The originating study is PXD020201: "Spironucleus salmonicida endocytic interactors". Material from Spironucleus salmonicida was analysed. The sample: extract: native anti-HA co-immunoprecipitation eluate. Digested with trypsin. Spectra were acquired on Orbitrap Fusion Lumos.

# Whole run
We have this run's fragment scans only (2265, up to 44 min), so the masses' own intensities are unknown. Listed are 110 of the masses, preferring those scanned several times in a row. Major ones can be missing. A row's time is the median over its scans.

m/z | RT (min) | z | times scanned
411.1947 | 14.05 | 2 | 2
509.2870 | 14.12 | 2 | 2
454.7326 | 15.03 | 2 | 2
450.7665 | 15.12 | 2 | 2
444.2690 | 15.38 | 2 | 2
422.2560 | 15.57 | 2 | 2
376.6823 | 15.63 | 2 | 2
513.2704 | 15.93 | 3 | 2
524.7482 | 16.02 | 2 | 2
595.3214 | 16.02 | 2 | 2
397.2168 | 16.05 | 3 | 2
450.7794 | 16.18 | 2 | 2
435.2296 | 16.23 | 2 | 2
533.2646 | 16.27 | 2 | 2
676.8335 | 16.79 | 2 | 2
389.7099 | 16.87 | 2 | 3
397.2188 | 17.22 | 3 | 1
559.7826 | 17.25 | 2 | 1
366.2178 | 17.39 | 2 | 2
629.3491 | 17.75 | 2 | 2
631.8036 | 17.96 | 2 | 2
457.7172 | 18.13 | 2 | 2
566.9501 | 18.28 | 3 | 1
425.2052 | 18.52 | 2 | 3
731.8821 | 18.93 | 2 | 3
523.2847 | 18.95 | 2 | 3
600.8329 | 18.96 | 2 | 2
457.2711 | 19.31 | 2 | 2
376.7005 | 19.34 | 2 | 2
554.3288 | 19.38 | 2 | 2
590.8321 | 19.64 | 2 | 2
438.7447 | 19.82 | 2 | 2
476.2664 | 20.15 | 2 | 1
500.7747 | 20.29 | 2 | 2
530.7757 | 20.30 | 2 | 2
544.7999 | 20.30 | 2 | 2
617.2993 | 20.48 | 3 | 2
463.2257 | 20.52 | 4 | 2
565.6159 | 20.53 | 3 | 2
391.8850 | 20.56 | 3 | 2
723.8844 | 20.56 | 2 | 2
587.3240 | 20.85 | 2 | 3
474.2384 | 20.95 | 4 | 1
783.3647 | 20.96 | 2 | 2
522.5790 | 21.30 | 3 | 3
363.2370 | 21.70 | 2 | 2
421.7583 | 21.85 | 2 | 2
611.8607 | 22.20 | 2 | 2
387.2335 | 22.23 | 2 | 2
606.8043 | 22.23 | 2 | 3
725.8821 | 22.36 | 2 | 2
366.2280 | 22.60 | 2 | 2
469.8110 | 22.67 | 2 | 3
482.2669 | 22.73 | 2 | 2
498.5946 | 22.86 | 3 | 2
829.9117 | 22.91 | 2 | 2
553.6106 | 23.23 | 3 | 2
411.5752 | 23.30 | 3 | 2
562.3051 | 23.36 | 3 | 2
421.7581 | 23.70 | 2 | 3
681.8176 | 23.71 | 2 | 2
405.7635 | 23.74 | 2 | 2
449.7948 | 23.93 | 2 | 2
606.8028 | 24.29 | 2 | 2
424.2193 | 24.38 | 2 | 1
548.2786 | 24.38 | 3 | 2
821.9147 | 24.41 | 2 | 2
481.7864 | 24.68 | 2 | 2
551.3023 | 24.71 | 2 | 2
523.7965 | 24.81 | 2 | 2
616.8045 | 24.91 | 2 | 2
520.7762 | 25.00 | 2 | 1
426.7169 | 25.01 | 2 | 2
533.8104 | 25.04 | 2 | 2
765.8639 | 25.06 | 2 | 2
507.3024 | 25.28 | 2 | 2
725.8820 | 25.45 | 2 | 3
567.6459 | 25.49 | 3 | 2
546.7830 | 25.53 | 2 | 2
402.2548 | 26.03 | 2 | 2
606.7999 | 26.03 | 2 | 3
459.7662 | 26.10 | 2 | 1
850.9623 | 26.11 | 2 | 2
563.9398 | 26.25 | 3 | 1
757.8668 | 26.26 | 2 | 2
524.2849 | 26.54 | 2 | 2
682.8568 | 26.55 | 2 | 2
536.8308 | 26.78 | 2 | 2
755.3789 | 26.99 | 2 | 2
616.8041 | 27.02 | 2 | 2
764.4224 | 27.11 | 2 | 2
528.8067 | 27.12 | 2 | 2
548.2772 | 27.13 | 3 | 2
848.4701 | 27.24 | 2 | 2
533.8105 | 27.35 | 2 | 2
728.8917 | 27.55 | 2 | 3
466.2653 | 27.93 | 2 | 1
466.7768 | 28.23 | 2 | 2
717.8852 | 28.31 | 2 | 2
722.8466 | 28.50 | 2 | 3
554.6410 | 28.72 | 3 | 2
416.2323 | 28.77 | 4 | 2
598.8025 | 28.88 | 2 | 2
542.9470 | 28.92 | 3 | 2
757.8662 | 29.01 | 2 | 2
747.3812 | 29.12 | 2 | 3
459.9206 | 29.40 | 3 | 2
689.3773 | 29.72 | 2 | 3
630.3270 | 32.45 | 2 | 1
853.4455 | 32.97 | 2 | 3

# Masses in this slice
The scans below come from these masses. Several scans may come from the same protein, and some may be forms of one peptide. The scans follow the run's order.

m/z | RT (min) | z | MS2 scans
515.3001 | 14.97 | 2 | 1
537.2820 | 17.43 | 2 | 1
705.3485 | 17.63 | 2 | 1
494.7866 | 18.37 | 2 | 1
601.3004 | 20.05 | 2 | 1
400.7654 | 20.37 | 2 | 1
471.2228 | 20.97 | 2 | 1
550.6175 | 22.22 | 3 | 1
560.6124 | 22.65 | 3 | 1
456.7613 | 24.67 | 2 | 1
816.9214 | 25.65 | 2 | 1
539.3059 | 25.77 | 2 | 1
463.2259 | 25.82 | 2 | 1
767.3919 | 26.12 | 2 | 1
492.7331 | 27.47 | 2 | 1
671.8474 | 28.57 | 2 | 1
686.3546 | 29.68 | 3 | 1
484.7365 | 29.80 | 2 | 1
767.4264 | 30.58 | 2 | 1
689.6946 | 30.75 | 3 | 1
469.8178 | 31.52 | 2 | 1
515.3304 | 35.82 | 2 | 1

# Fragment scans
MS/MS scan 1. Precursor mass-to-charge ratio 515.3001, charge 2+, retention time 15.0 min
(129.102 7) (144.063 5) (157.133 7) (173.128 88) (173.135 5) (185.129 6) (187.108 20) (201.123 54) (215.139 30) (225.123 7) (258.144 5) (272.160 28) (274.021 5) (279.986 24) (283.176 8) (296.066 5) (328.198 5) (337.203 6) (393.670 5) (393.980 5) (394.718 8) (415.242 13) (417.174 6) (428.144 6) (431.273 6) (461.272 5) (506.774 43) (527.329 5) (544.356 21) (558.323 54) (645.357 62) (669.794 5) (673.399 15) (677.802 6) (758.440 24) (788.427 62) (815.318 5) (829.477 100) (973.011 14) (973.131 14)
Peptide call: TVAISPGKEK (99%)
Fragment assignments: 129.102 y1-H2O, 157.133 AI-CO internal, 173.128 a2, 185.129 AI internal, 201.123 b2, 258.144 y2-H2O, 272.160 b3, 283.176 PGK internal, 415.242 y8^2, 461.272 y4, 558.323 y5, 645.357 y6, 758.440 y7, 829.477 y8

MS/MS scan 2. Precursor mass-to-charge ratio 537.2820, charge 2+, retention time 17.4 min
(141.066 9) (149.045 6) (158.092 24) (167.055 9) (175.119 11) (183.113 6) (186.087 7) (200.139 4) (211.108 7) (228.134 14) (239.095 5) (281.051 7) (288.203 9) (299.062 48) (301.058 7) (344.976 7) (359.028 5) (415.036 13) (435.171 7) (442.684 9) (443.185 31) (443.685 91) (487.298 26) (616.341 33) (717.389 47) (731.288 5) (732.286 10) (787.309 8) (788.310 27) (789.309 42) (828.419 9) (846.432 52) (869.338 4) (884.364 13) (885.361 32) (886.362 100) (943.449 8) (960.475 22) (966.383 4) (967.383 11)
Peptide call: LNETEAQLR (99%)
Fragment assignments: 158.092 y1-NH3, 175.119 y1, 200.139 a2, 211.108 b2-NH3, 228.134 b2, 288.203 y2, 487.298 y4, 616.341 y5, 717.389 y6, 828.419 y7-H2O, 846.432 y7, 943.449 y8-NH3, 960.475 y8

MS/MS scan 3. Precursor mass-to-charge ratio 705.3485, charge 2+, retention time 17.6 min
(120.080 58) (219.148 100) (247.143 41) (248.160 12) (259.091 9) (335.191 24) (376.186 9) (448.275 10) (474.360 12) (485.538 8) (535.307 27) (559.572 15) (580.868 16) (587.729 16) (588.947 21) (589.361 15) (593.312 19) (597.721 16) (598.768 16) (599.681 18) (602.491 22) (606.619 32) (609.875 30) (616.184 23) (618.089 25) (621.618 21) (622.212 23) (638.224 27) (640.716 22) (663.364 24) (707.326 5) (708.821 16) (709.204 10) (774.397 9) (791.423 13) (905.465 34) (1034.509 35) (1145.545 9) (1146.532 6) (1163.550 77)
Peptide call: FVEENQQSLSTK (99%)
Fragment assignments: 120.080 F immonium, 219.148 a2, 247.143 b2, 248.160 y2, 259.091 EE internal, 335.191 y3, 376.186 b3, 448.275 y4, 535.307 y5, 663.364 y6, 774.397 y7-NH3, 791.423 y7, 905.465 y8, 1034.509 y9, 1145.545 y10-H2O, 1146.532 y10-NH3, 1163.550 y10

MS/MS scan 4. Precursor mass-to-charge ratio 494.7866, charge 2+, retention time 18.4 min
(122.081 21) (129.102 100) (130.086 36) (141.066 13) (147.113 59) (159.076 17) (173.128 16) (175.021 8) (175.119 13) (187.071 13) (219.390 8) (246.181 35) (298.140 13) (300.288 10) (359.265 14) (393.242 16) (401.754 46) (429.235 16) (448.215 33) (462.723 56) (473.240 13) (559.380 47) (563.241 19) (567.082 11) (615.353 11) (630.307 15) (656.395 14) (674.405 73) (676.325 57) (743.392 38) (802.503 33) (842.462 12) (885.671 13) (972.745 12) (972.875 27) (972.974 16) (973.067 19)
Peptide call: GEKDSLLVK (99%)
Fragment assignments: 129.102 y1-H2O, 130.086 y1-NH3, 147.113 y1, 159.076 a2, 187.071 b2, 246.181 y2, 298.140 b3-NH3, 359.265 y3, 393.242 y7-NH3^2, 401.754 y7^2, 429.235 DSLL internal, 559.380 y5, 630.307 b6, 656.395 y6-H2O, 674.405 y6, 743.392 b7, 802.503 y7, 842.462 b8

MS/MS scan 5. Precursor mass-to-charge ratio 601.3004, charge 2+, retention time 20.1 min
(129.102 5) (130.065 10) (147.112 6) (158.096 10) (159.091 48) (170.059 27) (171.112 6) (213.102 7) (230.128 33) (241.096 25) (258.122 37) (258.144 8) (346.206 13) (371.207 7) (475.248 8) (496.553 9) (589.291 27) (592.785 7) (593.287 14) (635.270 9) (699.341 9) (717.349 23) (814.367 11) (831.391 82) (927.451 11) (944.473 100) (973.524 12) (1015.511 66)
Peptide call: WALNQNEAQK (99%)
Fragment assignments: 129.102 y1-H2O, 147.112 y1, 159.091 W immonium, 230.128 a2, 258.122 b2, 258.144 y2-NH3, 346.206 y3, 371.207 b3, 475.248 y4, 589.291 y5, 592.785 prec-NH3^2, 699.341 y6-H2O, 717.349 y6, 814.367 y7-NH3, 831.391 y7, 927.451 y8-NH3, 944.473 y8, 1015.511 y9

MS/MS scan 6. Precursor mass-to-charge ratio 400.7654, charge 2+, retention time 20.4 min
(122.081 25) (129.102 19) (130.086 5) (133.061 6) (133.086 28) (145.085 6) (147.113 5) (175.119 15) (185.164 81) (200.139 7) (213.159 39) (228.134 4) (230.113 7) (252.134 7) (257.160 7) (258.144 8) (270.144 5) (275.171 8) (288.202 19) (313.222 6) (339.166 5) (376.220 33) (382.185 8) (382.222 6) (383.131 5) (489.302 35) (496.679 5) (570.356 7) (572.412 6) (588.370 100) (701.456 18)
Peptide call: VIVLTQK (99%)
Fragment assignments: 129.102 y1-H2O, 130.086 y1-NH3, 147.113 y1, 185.164 a2, 213.159 b2, 230.113 TQ internal, 257.160 y2-H2O, 258.144 y2-NH3, 275.171 y2, 376.220 y3, 489.302 y4, 570.356 y5-H2O, 588.370 y5, 701.456 y6

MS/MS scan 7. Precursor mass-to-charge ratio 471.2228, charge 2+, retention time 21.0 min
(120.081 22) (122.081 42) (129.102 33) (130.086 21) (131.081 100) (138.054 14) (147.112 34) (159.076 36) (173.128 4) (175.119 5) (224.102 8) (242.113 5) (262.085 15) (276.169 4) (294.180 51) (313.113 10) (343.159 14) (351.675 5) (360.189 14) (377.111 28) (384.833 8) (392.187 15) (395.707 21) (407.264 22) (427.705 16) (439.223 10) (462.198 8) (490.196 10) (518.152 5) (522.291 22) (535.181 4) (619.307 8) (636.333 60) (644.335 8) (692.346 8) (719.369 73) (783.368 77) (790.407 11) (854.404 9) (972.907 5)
Peptide call: SAM[Oxidation]NDLFK (99%)
Fragment assignments: 120.081 F immonium, 129.102 y1-H2O, 130.086 y1-NH3, 131.081 a2, 147.112 y1, 159.076 b2, 242.113 b3-CH4SO, 262.085 M[Oxidation]N internal, 276.169 y2-H2O, 294.180 y2, 343.159 NDL internal, 360.189 y6-CH4SO^2, 377.111 M[Oxidation]ND internal, 392.187 y6^2, 395.707 y7-CH4SO^2, 407.264 y3, 427.705 y7^2, 439.223 prec-CH4SO^2, 490.196 M[Oxidation]NDL internal, 518.152 b5-NH3, 522.291 y4, 535.181 b5, 619.307 y5-NH3, 636.333 y5, 719.369 y6-CH4SO, 783.368 y6, 790.407 y7-CH4SO, 854.404 y7

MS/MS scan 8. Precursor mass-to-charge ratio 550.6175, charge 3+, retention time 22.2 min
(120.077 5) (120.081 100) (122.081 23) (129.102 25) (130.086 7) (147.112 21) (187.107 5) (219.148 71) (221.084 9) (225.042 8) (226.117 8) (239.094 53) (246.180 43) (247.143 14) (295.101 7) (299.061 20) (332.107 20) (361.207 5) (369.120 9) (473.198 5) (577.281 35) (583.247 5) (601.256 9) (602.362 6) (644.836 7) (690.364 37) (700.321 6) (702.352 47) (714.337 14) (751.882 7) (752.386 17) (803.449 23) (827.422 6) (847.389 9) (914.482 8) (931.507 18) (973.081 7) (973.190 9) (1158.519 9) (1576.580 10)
Peptide call: FVDDNKQLLSEDVK (99%)
Fragment assignments: 120.081 F immonium, 129.102 y1-H2O, 130.086 y1-NH3, 147.112 y1, 219.148 a2, 246.180 y2, 247.143 b2, 332.107 SED internal, 361.207 y3, 473.198 DDNK internal, 577.281 y5, 644.836 y11^2, 690.364 y6, 702.352 y12^2, 751.882 y13^2, 803.449 y7, 847.389 b7, 914.482 y8-NH3, 931.507 y8

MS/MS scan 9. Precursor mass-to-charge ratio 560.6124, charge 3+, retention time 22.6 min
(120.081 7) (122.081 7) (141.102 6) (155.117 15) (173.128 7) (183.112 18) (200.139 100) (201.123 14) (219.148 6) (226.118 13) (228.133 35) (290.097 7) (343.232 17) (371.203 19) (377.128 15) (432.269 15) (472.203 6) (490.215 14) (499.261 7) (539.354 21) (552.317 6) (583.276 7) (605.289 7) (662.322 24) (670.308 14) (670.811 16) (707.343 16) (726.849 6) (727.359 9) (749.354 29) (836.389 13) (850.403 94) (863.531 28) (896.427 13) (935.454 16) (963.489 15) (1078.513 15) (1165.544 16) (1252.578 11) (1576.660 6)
Peptide call: NILSSSDITSYQHSK (99%)
Fragment assignments: 173.128 LS-CO internal, 183.112 LS-H2O internal, 200.139 a2, 201.123 LS internal, 228.133 b2, 290.097 SSD internal, 371.203 y3, 377.128 SSSD internal, 499.261 y4, 583.276 y10^2, 662.322 y5, 670.308 y12^2, 670.811 y12^2 13C, 726.849 y13^2, 749.354 y6, 850.403 y7, 963.489 y8, 1078.513 y9, 1165.544 y10, 1252.578 y11

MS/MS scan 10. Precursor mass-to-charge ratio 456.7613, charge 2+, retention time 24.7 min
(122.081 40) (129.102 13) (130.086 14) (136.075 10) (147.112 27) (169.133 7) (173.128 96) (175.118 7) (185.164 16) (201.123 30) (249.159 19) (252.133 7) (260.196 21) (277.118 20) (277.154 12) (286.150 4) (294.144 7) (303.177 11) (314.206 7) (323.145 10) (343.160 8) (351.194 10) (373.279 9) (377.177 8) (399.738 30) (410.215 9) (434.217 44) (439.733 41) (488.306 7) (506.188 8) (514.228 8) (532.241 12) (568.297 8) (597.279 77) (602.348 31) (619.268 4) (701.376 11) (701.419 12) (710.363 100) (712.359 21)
Peptide call: NPVNDLLK (99%)
Fragment assignments: 129.102 y1-H2O, 130.086 y1-NH3, 147.112 y1, 260.196 y2, 294.144 b3-NH3, 373.279 y3, 399.738 y7^2, 488.306 y4, 602.348 y5, 701.419 y6
Another precursor seems to contribute: SILYMAGR [z=2] - 175.118 y1, 201.123 b2, 303.177 y3, 314.206 b3, 434.217 y4, 597.279 y5, 710.363 y6

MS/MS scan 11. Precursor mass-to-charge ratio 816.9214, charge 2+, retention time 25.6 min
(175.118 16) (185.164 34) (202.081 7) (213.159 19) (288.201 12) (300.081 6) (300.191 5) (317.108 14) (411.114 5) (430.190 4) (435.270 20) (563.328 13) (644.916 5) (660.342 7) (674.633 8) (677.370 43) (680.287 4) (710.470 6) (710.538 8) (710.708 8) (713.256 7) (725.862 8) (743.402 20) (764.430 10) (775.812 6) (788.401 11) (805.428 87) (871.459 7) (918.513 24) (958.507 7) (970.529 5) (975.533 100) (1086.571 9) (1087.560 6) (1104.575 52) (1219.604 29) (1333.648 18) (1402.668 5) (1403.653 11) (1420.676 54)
Peptide call: VLSNDEGIQNQFIR (99%)
Fragment assignments: 175.118 y1, 185.164 a2, 202.081 SN internal, 213.159 b2, 288.201 y2, 300.191 b3, 317.108 SND internal, 430.190 LSND internal, 435.270 y3, 563.328 y4, 660.342 y5-NH3, 677.370 y5, 788.401 y6-NH3, 805.428 y6, 918.513 y7, 958.507 y8-NH3, 975.533 y8, 1086.571 y9-H2O, 1104.575 y9, 1219.604 y10, 1333.648 y11, 1402.668 y12-H2O, 1403.653 y12-NH3, 1420.676 y12

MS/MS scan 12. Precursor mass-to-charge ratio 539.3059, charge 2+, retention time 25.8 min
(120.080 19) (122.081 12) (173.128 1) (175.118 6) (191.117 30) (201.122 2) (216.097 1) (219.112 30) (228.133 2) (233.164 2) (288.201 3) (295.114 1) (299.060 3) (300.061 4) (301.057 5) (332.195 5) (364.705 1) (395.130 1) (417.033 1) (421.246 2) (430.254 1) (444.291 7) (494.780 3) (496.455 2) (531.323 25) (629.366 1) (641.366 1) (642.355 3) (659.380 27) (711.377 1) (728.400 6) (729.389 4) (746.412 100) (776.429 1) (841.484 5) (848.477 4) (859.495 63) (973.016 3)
Peptide call: AFLSQSGVLR (99%)
Fragment assignments: 120.080 F immonium, 173.128 LS-CO internal, 175.118 y1, 191.117 a2, 201.122 LS internal, 216.097 SQ internal, 219.112 b2, 288.201 y2, 332.195 b3, 364.705 y7-H2O^2, 421.246 y8-H2O^2, 430.254 y8^2, 444.291 y4, 494.780 y9-H2O^2, 531.323 y5, 641.366 y6-H2O, 642.355 y6-NH3, 659.380 y6, 728.400 y7-H2O, 729.389 y7-NH3, 746.412 y7, 841.484 y8-H2O, 859.495 y8

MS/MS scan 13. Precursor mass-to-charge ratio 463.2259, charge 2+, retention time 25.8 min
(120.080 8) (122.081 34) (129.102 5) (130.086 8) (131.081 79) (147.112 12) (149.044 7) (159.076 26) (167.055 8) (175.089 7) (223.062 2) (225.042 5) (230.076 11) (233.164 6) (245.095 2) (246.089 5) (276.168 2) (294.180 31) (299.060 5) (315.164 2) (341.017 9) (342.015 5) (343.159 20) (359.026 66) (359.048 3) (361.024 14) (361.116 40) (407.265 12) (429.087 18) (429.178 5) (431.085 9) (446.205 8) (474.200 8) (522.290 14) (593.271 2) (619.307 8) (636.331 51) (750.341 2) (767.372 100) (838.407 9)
Against scan 7, this peptide measures about 15.99 Da lighter. Recurring here: scan 7's b2, y1, y2, y3, y4 and y5. Shifted by that mass: that scan's y6 to 767.372, y7 to 838.407.
Peptide call: SAMNDLFK (99%)
Fragment assignments: 120.080 F immonium, 129.102 y1-H2O, 130.086 y1-NH3, 131.081 a2, 147.112 y1, 159.076 b2, 230.076 ND internal, 246.089 MN internal, 276.168 y2-H2O, 294.180 y2, 343.159 NDL internal, 361.116 MND internal, 407.265 y3, 474.200 MNDL internal, 522.290 y4, 619.307 y5-NH3, 636.331 y5, 750.341 y6-NH3, 767.372 y6, 838.407 y7

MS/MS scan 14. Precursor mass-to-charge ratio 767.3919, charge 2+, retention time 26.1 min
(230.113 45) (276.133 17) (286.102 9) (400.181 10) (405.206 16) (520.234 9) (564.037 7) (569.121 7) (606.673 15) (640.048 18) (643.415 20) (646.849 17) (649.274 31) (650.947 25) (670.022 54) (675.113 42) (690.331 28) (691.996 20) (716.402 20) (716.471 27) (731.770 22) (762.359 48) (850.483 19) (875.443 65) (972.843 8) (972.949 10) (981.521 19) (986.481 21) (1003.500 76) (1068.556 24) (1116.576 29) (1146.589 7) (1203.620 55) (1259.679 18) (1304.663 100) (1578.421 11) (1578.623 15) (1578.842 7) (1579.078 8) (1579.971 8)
Peptide call: TQTSIQLLEDETR (99%)
Fragment assignments: 230.113 b2, 400.181 b4-H2O, 405.206 y3, 520.234 y4, 649.274 y5, 762.359 y6, 875.443 y7, 986.481 y8-NH3, 1003.500 y8, 1116.576 y9, 1203.620 y10, 1304.663 y11

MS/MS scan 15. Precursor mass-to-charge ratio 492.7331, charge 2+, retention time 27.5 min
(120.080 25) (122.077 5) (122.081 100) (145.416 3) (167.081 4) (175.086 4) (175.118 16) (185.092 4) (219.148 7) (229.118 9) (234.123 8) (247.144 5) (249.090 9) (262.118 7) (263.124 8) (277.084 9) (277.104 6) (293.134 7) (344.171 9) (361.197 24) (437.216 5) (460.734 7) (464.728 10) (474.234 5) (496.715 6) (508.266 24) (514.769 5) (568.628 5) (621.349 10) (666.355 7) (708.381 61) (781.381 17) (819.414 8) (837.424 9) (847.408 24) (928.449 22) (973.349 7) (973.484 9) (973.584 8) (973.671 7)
Peptide call: M[Oxidation]ESIFWR (99%)
Fragment assignments: 120.080 F immonium, 175.118 y1, 249.090 a2, 277.084 b2, 344.171 y2-NH3, 361.197 y2, 460.734 prec-CH4SO^2, 508.266 y3, 621.349 y4, 708.381 y5, 819.414 y6-H2O, 837.424 y6

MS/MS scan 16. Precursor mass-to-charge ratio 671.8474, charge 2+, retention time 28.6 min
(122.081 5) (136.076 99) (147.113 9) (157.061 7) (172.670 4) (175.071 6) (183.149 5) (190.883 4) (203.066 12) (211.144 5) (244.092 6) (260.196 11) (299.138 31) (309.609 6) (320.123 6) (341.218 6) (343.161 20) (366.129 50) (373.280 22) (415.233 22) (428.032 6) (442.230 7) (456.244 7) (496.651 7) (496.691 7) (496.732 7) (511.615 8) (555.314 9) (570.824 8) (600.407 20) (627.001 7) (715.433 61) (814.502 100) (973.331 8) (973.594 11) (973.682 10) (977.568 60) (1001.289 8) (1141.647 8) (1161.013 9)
Peptide call: SDYYVDQVLLK (99%)
Fragment assignments: 136.076 Y immonium, 147.113 y1, 175.071 a2, 203.066 b2, 244.092 DQ internal, 260.196 y2, 341.218 QVL internal, 343.161 VDQ internal, 366.129 b3, 373.280 y3, 442.230 VDQV internal, 456.244 DQVL internal, 600.407 y5, 715.433 y6, 814.502 y7, 977.568 y8

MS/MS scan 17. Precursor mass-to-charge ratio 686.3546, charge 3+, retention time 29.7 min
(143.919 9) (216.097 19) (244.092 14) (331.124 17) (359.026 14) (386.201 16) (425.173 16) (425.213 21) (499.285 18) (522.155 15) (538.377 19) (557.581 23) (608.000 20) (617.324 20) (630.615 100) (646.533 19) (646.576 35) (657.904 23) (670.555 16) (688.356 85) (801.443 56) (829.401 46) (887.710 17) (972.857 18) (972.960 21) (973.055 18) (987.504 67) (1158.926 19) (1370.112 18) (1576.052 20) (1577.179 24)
Peptide call: NTIGLSQDIQDAIAQQDVK (90%)
Fragment assignments: 216.097 b2, 331.124 SQD internal, 386.201 b4, 499.285 b5, 617.324 y5, 688.356 y6, 801.443 y7, 829.401 b8, 987.504 y9

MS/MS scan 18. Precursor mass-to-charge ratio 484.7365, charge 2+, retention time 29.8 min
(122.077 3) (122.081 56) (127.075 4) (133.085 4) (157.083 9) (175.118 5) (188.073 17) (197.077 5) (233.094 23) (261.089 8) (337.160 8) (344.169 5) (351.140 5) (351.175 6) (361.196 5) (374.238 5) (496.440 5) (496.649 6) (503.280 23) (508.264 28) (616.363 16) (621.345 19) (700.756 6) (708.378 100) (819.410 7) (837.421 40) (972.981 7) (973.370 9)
Against scan 15, this peptide measures about 15.99 Da lighter. Shared peaks include scan 15's y1, y2, y3, y4, y5 and y6. Shifted by that mass: that scan's b2 to 261.089.
Peptide call: MESIFWR (99%)
Fragment assignments: 175.118 y1, 233.094 a2, 261.089 b2, 344.169 y2-NH3, 361.196 y2, 508.264 y3, 621.345 y4, 708.378 y5, 819.410 y6-H2O, 837.421 y6

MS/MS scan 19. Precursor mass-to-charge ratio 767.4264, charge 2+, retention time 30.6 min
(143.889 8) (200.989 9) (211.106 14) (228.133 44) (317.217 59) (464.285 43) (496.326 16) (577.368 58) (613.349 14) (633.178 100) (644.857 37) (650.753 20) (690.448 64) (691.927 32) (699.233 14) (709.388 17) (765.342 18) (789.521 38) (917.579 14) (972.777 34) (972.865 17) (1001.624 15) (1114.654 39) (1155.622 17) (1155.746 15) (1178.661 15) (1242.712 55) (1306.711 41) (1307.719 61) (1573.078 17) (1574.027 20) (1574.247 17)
Peptide call: VQQNM[Oxidation]QVILFGLK (99%)
Fragment assignments: 211.106 b2-NH3, 228.133 b2, 317.217 y3, 464.285 y4, 577.368 y5, 690.448 y6, 789.521 y7, 917.579 y8, 1114.654 y10-CH4SO, 1178.661 y10, 1242.712 y11-CH4SO, 1306.711 y11, 1307.719 y11 13C

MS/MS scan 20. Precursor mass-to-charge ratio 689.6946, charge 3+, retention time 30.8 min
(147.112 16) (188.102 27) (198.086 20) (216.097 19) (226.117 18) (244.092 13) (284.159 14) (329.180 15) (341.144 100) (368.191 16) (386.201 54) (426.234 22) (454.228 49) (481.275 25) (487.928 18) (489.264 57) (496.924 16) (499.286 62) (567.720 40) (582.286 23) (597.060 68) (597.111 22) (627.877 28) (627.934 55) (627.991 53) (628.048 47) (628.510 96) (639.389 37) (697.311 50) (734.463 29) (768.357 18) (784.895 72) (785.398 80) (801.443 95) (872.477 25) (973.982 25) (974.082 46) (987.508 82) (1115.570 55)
Peptide call: NTIGLPQDIQDAIAQQDVK (99%)
Fragment assignments: 147.112 y1, 188.102 a2, 198.086 b2-H2O, 216.097 b2, 329.180 b3, 341.144 PQD internal, 368.191 b4-H2O, 386.201 b4, 454.228 LPQD internal, 481.275 b5-H2O, 489.264 y4, 499.286 b5, 582.286 PQDIQ internal, 697.311 PQDIQD internal, 784.895 y14^2, 785.398 y14^2 13C, 801.443 y7, 872.477 y8, 987.508 y9, 1115.570 y10

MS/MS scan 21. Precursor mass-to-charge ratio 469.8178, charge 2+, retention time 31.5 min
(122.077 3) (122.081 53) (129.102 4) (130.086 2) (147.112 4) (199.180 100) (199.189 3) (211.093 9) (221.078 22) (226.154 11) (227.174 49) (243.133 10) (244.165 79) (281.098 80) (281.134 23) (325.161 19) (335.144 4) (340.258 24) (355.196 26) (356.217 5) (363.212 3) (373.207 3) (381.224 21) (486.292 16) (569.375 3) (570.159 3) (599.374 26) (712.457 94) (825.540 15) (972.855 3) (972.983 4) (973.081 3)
Peptide call: IILLLEPK (99%)
Fragment assignments: 129.102 y1-H2O, 130.086 y1-NH3, 147.112 y1, 199.180 a2, 226.154 y2-H2O, 227.174 b2, 243.133 LE internal, 244.165 y2, 340.258 b3, 355.196 y3-H2O, 356.217 LLE internal, 373.207 y3, 486.292 y4, 599.374 y5, 712.457 y6, 825.540 y7

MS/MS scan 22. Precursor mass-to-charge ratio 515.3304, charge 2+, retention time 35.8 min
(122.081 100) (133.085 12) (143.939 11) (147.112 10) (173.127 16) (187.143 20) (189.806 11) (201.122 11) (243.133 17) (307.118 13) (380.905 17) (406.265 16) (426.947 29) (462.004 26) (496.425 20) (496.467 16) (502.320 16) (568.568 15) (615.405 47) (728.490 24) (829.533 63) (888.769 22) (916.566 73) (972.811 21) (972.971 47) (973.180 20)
Peptide call: LSTLLELLK (99%)
Fragment assignments: 147.112 y1, 173.127 a2, 201.122 b2, 406.265 y7-H2O^2, 502.320 y4, 615.405 y5, 728.490 y6, 829.533 y7, 916.566 y8

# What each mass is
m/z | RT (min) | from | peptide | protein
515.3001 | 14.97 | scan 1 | TVAISPGKEK | Dynein heavy chain (A0A9P8LRZ3)
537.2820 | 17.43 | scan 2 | LNETEAQLR | Dynein heavy chain (A0A9P8LRZ3)
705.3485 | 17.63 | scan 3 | FVEENQQSLSTK | Uncharacterized protein (A0A9P8LJW6)
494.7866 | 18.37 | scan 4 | GEKDSLLVK | Dynein heavy chain (A0A9P8LRZ3)
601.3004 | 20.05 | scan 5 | WALNQNEAQK | Dynein heavy chain (A0A9P8LRZ3)
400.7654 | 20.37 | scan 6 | VIVLTQK | Dynein heavy chain (A0A9P8LRZ3)
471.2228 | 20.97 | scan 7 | SAM[Oxidation]NDLFK | Uncharacterized protein (A0A9P8LMV2)
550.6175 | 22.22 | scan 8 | FVDDNKQLLSEDVK | Uncharacterized protein (A0A9P8LJW6)
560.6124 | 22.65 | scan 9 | NILSSSDITSYQHSK | Uncharacterized protein (A0A9P8LMV2)
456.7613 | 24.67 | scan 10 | NPVNDLLK | Uncharacterized protein (A0A9P8LMV2)
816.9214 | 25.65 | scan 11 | VLSNDEGIQNQFIR | Uncharacterized protein (A0A9P8LMV2)
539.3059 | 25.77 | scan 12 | AFLSQSGVLR | Dynein heavy chain (A0A9P8LRZ3)
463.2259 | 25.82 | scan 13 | SAMNDLFK | Uncharacterized protein (A0A9P8LMV2)
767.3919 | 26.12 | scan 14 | TQTSIQLLEDETR | Dynein heavy chain (A0A9P8LRZ3)
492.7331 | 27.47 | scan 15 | M[Oxidation]ESIFWR | Uncharacterized protein (A0A9P8LMV2)
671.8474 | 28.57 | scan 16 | SDYYVDQVLLK | Dynein heavy chain (A0A9P8LRZ3)
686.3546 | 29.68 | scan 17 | NTIGLSQDIQDAIAQQDVK | Uncharacterized protein (A0A9P8LMV2)
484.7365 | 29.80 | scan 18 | MESIFWR | Uncharacterized protein (A0A9P8LMV2)
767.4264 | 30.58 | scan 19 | VQQNM[Oxidation]QVILFGLK | Uncharacterized protein (A0A9P8LMV2)
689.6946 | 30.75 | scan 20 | NTIGLPQDIQDAIAQQDVK | Uncharacterized protein (A0A9P8LMV2)
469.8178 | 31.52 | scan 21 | IILLLEPK | Dynein heavy chain (A0A9P8LRZ3)
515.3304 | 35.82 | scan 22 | LSTLLELLK | Uncharacterized protein (A0A9P8LMV2)

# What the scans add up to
- Scans 1, 2, 4, 5, 6, 12, 14, 16 and 21: 9 peptides of Dynein heavy chain (SS50377_25385, A0A9P8LRZ3). These scans cover residues 2959-2968, 2986-2992, 3053-3065, 3109-3118, 3345-3355, 3367-3375, 3677-3686, 3751-3758 and 3984-3992 of its 4272 residues.
- Scans 3 and 8: 2 peptides of Uncharacterized protein (SS50377_28427, A0A9P8LJW6). These scans cover residues 470-481 and 864-877 of its 2605 residues.
- Scans 7, 9, 10, 11, 13, 15, 17, 18, 19, 20 and 22: 9 peptides of Uncharacterized protein (SS50377_27325, A0A9P8LMV2). These scans cover residues 27-34, 57-75, 91-99, 113-125, 253-266, 289-307, 1269-1275, 1319-1333 and 1729-1736 of its 1736 residues.